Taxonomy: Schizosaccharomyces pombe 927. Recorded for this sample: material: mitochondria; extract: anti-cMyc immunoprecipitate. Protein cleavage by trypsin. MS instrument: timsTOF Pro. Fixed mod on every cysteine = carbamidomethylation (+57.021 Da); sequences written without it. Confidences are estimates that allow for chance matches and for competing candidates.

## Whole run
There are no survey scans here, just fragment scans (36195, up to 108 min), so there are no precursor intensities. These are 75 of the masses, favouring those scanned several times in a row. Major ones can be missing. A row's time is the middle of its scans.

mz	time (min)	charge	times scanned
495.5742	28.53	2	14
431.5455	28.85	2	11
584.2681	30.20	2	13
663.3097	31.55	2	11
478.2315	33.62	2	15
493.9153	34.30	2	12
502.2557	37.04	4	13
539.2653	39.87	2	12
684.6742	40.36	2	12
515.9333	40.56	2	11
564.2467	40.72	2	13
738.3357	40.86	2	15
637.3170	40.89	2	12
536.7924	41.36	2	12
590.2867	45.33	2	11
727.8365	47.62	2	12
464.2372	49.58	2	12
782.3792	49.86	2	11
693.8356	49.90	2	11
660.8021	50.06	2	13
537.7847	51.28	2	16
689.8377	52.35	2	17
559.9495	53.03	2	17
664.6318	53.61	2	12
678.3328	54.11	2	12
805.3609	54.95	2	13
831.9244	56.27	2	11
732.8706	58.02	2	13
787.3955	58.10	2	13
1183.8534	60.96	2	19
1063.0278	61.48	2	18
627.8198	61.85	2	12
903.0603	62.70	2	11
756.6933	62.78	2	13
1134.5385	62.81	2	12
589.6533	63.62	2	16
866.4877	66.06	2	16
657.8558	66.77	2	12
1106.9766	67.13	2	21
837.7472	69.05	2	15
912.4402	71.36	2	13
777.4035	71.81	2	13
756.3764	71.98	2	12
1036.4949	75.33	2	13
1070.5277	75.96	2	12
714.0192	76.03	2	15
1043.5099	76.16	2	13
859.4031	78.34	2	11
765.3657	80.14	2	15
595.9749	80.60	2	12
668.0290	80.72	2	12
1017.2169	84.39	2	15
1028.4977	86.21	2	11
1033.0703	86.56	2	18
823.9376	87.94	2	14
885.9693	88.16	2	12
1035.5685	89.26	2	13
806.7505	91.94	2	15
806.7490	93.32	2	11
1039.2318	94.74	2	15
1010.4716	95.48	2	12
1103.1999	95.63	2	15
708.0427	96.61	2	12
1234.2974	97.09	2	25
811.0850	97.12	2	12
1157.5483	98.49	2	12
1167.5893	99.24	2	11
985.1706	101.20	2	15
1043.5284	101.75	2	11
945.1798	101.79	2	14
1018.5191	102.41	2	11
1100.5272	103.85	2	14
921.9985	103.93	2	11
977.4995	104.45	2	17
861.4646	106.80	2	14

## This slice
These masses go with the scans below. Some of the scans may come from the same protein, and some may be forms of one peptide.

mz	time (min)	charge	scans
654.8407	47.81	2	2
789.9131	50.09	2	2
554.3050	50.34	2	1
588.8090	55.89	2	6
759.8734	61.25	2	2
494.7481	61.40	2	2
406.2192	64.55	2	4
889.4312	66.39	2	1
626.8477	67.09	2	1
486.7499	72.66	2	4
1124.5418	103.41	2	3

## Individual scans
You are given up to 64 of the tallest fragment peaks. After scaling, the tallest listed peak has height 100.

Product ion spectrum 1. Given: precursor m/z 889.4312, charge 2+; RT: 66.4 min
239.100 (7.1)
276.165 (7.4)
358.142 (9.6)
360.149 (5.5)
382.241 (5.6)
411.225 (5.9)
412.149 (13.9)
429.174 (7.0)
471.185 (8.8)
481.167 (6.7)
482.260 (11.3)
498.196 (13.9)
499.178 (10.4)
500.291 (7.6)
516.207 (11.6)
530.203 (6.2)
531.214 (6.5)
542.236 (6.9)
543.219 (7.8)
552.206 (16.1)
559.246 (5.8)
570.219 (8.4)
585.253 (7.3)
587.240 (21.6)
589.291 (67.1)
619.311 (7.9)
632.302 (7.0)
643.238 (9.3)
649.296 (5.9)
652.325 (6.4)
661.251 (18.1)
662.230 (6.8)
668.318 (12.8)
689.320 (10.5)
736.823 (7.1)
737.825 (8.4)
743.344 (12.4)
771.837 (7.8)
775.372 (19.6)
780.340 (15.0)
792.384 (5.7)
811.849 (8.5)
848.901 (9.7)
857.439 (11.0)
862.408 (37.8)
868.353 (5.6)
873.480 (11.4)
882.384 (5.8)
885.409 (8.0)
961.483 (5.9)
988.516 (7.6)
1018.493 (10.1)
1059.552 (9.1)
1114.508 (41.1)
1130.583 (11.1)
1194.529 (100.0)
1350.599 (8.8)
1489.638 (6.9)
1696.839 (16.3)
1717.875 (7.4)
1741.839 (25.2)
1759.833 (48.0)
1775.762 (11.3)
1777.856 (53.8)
Interpreted peaks:
589.291 y5
1777.856 parent
862.408 y7
775.372 y6
743.344 b7-17
482.260 b5-17
1018.493 y9
1350.599 y12
276.165 y2
411.225 b4-17
961.483 y8
Call: QVSLANM(ox)GVSWPSETR, probability 0.90
Source protein: Glutamyl-tRNA(Gln) amidotransferase subunit B, mitochondrial (SPAC343.13, Q9UT77)

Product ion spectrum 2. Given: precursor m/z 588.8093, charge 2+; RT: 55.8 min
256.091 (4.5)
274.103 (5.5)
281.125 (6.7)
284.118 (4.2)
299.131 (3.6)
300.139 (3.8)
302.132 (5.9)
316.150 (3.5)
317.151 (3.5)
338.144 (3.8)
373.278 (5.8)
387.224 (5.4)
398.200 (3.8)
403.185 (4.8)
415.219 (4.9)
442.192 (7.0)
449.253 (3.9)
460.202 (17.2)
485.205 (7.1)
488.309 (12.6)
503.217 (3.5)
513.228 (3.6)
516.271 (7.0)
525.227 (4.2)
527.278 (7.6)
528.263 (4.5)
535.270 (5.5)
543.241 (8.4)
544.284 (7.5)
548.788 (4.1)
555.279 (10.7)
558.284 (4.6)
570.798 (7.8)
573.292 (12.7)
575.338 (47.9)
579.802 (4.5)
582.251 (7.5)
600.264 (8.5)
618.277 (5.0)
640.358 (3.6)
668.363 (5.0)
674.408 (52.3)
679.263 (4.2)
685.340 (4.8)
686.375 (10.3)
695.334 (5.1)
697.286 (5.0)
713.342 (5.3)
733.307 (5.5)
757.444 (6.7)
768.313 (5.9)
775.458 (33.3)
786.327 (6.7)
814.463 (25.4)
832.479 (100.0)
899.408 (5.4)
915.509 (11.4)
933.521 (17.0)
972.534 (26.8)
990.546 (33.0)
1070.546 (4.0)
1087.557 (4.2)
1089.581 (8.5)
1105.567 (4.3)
Interpreted peaks:
832.479 y8
674.408 y6
575.338 y5
775.458 y7
990.546 y10
972.534 y10-18
814.463 y8-18
933.521 y9
488.309 y4
915.509 y9-18
544.284 y11-18^2+
485.205 b6-18
786.327 b9-18
757.444 y7-18
302.132 VSD internal
373.278 y3
274.103 DGT internal
899.408 b10-18
415.219 VSDI internal
403.185 TVSD internal
579.802 parent-18^2+
256.091 DGT-18 internal
1105.567 y11
1087.557 y11-18
316.150 SDI internal
503.217 b6
Call: ADGTGTVSDIIK, probability 0.99
Source protein: Subtilase-type proteinase psp3 (psp3, Q9UTS0)

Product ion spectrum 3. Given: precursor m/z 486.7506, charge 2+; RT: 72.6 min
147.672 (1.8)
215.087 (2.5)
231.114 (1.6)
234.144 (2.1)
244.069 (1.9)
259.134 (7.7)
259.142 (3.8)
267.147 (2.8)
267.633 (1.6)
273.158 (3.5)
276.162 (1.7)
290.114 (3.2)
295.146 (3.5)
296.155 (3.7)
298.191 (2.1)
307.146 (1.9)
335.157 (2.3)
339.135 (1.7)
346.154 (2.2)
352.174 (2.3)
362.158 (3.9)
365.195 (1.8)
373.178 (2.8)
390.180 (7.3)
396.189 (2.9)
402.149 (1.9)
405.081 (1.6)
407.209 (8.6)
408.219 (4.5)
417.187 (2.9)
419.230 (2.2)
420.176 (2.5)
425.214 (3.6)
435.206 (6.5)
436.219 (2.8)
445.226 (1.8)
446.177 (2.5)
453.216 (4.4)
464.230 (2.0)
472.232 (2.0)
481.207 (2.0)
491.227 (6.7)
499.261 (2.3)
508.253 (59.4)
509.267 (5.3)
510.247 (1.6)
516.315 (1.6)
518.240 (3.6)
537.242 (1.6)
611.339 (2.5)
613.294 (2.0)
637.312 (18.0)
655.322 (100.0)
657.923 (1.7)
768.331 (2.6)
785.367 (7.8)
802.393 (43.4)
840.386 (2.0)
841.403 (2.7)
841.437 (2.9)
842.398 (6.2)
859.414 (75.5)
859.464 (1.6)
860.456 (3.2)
Interpreted peaks:
655.322 y5
859.414 y7
508.253 y4
802.393 y6
637.312 y5-18
407.209 y3
785.367 y6-17
390.180 y3-17
491.227 y4-17
842.398 y7-17
453.216 GFFT internal
259.142 y2-17
295.146 FF internal
396.189 FFT internal
267.147 FF-28 internal
841.403 y7-18
276.162 y2
Call: LGFFTMTR, probability 0.99
Source protein: Subtilase-type proteinase psp3 (psp3, Q9UTS0)

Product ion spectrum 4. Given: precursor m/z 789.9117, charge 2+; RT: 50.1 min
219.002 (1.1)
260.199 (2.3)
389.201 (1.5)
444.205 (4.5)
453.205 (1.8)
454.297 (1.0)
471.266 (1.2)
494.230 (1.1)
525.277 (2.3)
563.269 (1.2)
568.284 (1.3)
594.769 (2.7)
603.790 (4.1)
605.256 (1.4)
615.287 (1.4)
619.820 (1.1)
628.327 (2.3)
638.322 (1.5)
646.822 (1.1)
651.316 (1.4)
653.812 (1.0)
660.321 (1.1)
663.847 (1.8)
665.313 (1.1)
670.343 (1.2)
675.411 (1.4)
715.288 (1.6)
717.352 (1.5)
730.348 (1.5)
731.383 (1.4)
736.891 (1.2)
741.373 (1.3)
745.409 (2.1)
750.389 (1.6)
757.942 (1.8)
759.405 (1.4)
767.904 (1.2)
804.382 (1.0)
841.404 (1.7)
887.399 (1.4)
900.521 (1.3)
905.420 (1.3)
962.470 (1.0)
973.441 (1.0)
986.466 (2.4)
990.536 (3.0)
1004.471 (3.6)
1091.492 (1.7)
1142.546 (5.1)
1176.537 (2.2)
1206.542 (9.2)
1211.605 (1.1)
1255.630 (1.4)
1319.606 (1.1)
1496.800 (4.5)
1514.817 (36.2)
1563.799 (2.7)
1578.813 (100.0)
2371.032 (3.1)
Interpreted peaks:
1578.813 parent
1206.542 b12
1142.546 b12-64
444.205 b9-18^2+
1004.471 b10
990.536 y10
594.769 b12-18^2+
986.466 b10-18
260.199 y2
525.277 b5-64
453.205 b9^2+
651.316 b13-18^2+
1255.630 b13-64
731.383 y14-18^2+
887.399 b9-18
905.420 b9
660.321 b13^2+
1319.606 b13
494.230 b10-17^2+
804.382 b8
Call: VM(ox)RADGTGTVSDIIK, probability 0.90
Source protein: Subtilase-type proteinase psp3 (psp3, Q9UTS0)

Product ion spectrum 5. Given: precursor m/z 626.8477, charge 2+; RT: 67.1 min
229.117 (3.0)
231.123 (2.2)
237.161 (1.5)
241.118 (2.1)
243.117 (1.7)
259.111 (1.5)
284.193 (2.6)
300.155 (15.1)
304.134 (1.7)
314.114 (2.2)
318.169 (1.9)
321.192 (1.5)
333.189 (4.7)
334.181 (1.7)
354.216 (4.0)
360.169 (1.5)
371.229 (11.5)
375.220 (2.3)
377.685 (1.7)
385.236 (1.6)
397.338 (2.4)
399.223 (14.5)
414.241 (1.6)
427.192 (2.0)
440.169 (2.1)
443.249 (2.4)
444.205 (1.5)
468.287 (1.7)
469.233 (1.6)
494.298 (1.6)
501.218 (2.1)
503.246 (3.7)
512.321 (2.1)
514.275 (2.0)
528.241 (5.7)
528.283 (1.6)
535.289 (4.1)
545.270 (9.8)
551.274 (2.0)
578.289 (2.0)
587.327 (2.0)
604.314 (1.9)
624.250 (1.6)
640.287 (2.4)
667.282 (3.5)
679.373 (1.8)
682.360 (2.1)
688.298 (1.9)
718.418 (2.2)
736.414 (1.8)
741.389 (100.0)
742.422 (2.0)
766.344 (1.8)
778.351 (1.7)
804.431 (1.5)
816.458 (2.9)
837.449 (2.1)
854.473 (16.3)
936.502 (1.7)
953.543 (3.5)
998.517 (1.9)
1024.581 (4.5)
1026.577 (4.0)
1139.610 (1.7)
Interpreted peaks:
741.389 y7
854.473 y8
300.155 b3
399.223 b4
371.229 a4
545.270 y5
528.241 y5-17
333.189 y3
1024.581 y10
953.543 y9
229.117 b2
837.449 y8-17
1139.610 y11
494.298 b5-18
Call: IDAVIPVPDSAR, probability 0.99
Source protein: Amidophosphoribosyltransferase (ade4, P41390)

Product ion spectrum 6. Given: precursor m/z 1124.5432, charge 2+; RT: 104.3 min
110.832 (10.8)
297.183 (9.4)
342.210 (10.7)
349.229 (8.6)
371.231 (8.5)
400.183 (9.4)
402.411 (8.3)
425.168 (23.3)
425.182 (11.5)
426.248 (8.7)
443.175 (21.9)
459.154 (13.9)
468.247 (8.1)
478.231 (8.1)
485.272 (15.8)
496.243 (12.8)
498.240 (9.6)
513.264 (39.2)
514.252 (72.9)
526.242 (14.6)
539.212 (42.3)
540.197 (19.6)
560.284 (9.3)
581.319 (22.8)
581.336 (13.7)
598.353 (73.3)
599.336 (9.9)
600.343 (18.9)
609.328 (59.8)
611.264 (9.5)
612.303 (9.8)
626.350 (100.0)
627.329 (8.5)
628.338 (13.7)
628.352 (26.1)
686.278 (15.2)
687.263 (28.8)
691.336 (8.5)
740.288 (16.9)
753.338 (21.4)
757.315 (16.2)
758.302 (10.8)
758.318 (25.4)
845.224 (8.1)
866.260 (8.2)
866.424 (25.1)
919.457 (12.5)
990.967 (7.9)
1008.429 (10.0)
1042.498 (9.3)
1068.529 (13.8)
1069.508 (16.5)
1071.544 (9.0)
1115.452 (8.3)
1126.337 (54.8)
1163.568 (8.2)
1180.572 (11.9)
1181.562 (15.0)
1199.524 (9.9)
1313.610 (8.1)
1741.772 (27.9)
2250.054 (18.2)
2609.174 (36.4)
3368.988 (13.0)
Interpreted peaks:
626.350 b6
598.353 a6
609.328 b6-17
539.212 y4
513.264 b5
425.168 y3
443.175 PEDT internal
740.288 y6-17
757.315 y6
485.272 a5
686.278 y5
1068.529 b10
496.243 b5-17
1180.572 y10
Call: DLLNGIPEDTPNVLAFNNYE, probability 0.90
Source protein: Subtilase-type proteinase psp3 (psp3, Q9UTS0)

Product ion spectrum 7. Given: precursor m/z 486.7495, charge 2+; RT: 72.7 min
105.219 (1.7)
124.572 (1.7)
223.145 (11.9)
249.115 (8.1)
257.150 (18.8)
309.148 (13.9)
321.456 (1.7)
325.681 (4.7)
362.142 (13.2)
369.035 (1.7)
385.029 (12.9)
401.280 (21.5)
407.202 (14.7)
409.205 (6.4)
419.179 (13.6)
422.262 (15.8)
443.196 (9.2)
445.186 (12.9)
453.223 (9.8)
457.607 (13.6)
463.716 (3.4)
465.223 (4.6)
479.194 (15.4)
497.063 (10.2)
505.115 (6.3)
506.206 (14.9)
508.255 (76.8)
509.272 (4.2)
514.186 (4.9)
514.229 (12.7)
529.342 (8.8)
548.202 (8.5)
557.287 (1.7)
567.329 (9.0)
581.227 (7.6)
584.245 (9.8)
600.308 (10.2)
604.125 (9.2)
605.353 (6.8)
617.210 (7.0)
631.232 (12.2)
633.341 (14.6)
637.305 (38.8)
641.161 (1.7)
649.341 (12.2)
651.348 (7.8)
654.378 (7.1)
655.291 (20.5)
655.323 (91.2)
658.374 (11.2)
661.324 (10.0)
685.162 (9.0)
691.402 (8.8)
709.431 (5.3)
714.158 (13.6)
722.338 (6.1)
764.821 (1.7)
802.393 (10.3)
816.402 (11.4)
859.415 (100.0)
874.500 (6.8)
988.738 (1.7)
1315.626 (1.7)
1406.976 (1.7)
The same precursor as scan 3 and at about the same time. The peaks in common include scan 3's y4, y5, y6 and y7.
Interpreted peaks:
859.415 y7
655.323 y5
508.255 y4
802.393 y6
Call: LGFFTMTR, probability 0.99
Source protein: Subtilase-type proteinase psp3 (psp3, Q9UTS0)

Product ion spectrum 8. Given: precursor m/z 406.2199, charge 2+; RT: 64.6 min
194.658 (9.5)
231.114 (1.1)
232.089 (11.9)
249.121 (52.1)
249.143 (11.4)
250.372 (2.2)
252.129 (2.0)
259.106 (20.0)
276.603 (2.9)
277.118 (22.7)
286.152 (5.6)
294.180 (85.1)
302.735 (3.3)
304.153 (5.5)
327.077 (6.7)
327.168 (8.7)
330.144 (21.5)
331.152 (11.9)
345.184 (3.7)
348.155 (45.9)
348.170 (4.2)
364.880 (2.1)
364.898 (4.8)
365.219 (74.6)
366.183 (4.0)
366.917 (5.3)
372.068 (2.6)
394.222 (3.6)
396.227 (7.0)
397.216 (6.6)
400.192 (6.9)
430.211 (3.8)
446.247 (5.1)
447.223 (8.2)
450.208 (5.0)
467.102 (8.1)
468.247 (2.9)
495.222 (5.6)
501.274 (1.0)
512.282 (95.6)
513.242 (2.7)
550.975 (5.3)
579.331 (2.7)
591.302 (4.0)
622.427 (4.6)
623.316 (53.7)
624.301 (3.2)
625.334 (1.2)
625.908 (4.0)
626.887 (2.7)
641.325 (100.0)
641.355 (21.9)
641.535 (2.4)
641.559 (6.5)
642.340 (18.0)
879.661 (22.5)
Interpreted peaks:
641.325 y5
512.282 y4
294.180 y2
365.219 y3
623.316 y5-18
249.121 EF-28 internal
348.155 EFA internal
277.118 EF internal
330.144 EFA-18 internal
259.106 EF-18 internal
447.223 b4
397.216 parent-18^2+
495.222 EFAF internal
624.301 y5-17
Call: GIEFAFK, probability 0.95
Source protein: Subtilase-type proteinase psp3 (psp3, Q9UTS0)

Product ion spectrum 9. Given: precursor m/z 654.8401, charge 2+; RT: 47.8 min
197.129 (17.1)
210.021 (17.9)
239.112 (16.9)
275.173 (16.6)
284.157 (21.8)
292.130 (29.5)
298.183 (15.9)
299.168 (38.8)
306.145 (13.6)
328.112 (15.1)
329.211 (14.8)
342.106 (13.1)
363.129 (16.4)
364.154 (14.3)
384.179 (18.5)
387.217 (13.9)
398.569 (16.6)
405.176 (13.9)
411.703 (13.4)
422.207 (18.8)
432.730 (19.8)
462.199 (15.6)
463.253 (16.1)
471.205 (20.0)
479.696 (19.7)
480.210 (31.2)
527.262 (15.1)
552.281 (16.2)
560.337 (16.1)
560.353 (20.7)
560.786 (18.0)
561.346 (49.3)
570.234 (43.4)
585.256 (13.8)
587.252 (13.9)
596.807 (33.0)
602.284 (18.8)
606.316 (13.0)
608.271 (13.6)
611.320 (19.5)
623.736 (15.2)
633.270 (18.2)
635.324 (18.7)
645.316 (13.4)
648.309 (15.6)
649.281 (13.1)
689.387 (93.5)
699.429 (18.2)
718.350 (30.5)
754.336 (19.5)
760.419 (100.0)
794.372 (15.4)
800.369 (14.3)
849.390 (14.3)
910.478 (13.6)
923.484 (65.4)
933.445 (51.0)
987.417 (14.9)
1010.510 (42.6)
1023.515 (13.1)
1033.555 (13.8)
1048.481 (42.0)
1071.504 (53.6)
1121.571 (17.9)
Interpreted peaks:
760.419 y8
689.387 y7
923.484 y9
1010.510 y10
299.168 b3
596.807 y12-17^2+
602.284 b6-18
560.786 y11-18^2+
275.173 y3
560.337 y6
Call: VAQSYAEATLAGK, probability 0.99
Source protein: Cell wall biosynthesis/cell cycle regulator smi1 (smi1, O14362)

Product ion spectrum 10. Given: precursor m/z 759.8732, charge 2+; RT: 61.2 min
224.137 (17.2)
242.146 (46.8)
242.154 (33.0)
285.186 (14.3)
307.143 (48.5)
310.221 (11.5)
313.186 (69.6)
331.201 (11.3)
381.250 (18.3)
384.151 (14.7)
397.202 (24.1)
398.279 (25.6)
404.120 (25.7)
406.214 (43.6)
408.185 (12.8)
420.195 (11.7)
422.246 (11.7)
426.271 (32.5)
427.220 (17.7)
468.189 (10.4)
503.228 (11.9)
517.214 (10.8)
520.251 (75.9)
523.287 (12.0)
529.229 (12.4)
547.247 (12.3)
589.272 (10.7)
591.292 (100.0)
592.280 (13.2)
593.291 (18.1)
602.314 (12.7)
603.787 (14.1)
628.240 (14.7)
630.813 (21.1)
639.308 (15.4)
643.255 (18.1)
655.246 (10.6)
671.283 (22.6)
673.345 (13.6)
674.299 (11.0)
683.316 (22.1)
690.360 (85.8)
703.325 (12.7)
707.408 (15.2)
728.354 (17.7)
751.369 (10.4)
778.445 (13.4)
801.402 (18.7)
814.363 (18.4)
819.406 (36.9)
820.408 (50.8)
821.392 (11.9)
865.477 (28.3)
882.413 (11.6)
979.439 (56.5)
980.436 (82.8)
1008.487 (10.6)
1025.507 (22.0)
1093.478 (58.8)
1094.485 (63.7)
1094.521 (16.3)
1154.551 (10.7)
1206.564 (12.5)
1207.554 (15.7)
Interpreted peaks:
591.292 y5
690.360 y6
520.251 y4
313.186 b4
1094.485 y9 isotope
1093.478 y9
979.439 y8
307.143 y2
242.146 b3
406.214 y3
819.406 y7
426.271 b5
398.279 a5
683.316 b7-17
801.402 y7-18
224.137 b3-18
639.308 y11^2+
603.787 y10^2+
673.345 y6-17
1206.564 y10
547.247 y9^2+
523.287 b6-17
503.228 y4-17
751.369 parent-17^2+
Call: GALALNCEVANVCK, probability 0.99
Source protein: Glutamyl-tRNA(Gln) amidotransferase subunit B, mitochondrial (SPAC343.13, Q9UT77)

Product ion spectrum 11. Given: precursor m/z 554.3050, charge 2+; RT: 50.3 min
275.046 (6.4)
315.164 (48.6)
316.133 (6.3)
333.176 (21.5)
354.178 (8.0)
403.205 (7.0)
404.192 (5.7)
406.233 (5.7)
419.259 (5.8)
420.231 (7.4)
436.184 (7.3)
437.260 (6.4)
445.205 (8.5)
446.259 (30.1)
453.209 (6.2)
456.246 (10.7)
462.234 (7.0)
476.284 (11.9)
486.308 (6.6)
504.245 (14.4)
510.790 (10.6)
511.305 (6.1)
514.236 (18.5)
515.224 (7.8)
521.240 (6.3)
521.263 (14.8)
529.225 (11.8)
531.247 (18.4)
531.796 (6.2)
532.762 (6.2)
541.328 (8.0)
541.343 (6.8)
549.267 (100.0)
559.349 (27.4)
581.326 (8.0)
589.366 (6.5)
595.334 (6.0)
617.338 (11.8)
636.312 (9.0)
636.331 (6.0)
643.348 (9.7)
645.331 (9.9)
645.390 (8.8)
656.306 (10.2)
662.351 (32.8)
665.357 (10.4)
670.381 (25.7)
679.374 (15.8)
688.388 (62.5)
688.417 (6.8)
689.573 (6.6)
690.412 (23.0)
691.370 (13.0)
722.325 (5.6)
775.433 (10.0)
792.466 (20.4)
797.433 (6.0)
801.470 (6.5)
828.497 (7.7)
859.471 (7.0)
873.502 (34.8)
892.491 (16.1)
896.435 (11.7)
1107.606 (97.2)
Interpreted peaks: no assignments
Call: unassigned

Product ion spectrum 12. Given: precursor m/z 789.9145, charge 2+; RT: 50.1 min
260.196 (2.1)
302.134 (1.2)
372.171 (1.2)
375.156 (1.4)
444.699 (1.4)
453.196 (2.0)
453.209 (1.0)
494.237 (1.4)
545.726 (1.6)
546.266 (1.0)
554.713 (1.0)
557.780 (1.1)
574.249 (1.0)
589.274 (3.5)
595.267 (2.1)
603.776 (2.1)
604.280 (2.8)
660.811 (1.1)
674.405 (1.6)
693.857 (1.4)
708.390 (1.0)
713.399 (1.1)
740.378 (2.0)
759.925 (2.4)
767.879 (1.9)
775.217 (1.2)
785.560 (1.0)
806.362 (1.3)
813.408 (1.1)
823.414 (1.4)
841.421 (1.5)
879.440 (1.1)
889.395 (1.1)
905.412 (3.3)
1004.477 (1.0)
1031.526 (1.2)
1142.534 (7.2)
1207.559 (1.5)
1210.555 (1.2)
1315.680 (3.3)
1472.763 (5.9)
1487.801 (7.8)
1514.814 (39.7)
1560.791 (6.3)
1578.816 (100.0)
The same precursor as scan 4 and at about the same time. Shared peaks include that scan's b9, b9^2+, b10 and y2.
Interpreted peaks:
1578.816 parent
1142.534 b12-64
589.274 b5
1315.680 y13-17
905.412 b9
604.280 b12^2+ isotope
595.267 b12-17^2+
603.776 b12^2+
260.196 y2
740.378 y14^2+
674.405 y6
494.237 b10-17^2+
444.699 b9-17^2+
453.209 b9^2+
546.266 b11^2+
1004.477 b10
Call: VM(ox)RADGTGTVSDIIK, probability 0.90
Source protein: Subtilase-type proteinase psp3 (psp3, Q9UTS0)

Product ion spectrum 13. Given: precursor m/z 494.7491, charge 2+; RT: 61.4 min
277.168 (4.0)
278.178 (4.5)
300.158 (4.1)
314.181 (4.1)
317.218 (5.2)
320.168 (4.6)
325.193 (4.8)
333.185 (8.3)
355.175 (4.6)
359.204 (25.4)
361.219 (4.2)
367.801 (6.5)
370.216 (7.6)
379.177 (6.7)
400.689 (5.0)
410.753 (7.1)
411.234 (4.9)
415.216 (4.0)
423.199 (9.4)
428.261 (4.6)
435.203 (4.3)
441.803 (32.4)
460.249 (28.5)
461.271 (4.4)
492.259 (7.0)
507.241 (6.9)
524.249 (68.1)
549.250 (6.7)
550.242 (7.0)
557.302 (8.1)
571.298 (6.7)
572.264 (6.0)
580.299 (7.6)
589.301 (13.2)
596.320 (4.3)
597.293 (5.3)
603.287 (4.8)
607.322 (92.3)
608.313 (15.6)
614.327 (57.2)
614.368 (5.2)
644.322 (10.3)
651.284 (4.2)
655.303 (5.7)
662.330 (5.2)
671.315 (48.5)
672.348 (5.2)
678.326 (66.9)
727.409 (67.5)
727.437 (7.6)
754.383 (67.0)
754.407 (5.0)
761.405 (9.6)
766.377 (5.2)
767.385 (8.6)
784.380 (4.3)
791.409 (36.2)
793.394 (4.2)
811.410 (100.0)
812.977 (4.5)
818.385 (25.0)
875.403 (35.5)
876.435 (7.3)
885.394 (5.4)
Compared with scan 3, this peptide measures about 16.00 Da heavier. Shifted by that mass: that scan's y3 to 423.199, y4 to 524.249, y5 to 671.315, y6 to 818.385, y7 to 875.403.
Interpreted peaks:
811.410 y7-64
524.249 y4
754.383 y6-64
671.315 y5
875.403 y7
460.249 y4-64
359.204 y3-64
818.385 y6
423.199 y3
400.689 y6-18^2+
Call: LGFFTM(ox)TR, probability 0.99
Source protein: Subtilase-type proteinase psp3 (psp3, Q9UTS0)

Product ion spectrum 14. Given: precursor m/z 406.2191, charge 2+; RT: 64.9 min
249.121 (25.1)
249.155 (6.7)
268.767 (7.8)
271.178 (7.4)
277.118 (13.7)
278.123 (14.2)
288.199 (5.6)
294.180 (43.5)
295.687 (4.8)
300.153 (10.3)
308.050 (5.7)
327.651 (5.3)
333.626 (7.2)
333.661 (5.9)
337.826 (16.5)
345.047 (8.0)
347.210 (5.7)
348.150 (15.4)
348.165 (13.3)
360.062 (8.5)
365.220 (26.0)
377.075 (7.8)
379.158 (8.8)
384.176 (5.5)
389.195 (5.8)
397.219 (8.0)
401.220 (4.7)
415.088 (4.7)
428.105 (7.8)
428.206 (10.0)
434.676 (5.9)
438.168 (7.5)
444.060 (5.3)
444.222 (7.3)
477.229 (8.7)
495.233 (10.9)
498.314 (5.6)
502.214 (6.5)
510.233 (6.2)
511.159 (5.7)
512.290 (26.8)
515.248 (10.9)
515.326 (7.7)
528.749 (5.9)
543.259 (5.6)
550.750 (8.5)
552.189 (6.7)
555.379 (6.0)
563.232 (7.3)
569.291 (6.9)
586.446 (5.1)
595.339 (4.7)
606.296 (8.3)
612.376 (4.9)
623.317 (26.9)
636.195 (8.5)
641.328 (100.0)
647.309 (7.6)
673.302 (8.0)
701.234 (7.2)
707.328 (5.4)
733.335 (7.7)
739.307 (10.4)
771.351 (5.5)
Same precursor as scan 8 and at about the same time. Shared peaks include that scan's y2, y3, y4 and y5.
Interpreted peaks:
641.328 y5
294.180 y2
623.317 y5-18
512.290 y4
365.220 y3
300.153 b3
397.219 parent-18^2+
647.309 b6-18
347.210 y3-18
Call: GIEFAFK, probability 0.98
Source protein: Subtilase-type proteinase psp3 (psp3, Q9UTS0)

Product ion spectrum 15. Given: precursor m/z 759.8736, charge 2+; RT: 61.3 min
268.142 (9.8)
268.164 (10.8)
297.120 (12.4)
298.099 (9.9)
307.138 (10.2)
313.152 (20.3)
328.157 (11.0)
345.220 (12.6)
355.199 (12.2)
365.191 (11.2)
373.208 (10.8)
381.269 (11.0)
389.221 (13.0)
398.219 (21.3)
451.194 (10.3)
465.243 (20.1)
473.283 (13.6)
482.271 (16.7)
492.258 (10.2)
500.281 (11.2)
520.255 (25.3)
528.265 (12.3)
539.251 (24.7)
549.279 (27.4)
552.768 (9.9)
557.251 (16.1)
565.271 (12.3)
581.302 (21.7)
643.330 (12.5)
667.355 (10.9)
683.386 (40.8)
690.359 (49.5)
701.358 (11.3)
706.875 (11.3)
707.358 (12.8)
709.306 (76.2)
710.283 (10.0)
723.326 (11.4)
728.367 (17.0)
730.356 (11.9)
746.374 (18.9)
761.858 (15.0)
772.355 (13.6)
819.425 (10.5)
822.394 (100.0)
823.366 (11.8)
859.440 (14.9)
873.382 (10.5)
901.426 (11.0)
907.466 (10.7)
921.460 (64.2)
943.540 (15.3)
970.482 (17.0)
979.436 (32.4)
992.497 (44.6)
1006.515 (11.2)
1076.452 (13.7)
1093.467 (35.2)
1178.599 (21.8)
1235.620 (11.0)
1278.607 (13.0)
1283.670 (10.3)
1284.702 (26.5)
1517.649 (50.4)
The same precursor as scan 10 and at about the same time. Shared peaks include that scan's y2, y4, y6, y8 and y9.
Interpreted peaks:
690.359 y6
1093.467 y9
979.436 y8
520.255 y4
1076.452 y9-17
307.138 y2
Call: GALALNCEVANVCK, probability 0.90
Source protein: Glutamyl-tRNA(Gln) amidotransferase subunit B, mitochondrial (SPAC343.13, Q9UT77)

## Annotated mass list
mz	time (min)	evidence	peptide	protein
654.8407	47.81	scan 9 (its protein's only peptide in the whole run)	VAQSYAEATLAGK	smi1 (rests on one peptide)
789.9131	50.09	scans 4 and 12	VM(ox)RADGTGTVSDIIK	psp3
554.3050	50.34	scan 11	not assigned	-
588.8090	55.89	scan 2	ADGTGTVSDIIK	psp3
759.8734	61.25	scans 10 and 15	GALALNCEVANVCK	SPAC343.13
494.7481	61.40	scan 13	LGFFTM(ox)TR	psp3
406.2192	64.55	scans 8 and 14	GIEFAFK	psp3
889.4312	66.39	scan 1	QVSLANM(ox)GVSWPSETR	SPAC343.13
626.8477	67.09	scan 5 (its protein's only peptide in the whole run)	IDAVIPVPDSAR	ade4 (rests on one peptide)
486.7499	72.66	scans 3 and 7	LGFFTMTR	psp3
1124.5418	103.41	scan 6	DLLNGIPEDTPNVLAFNNYE	psp3

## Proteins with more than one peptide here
- Scans 1, 10 and 15: 2 peptides of Glutamyl-tRNA(Gln) amidotransferase subunit B, mitochondrial (SPAC343.13, Q9UT77). These scans cover residues 65-78 and 266-281 of its 526 residues.
- Scans 2, 3, 4, 6, 7, 8, 12, 13 and 14: 5 peptides of Subtilase-type proteinase psp3 (psp3, Q9UTS0). These scans cover residues 181-188, 263-284 and 432-451 of its 451 residues.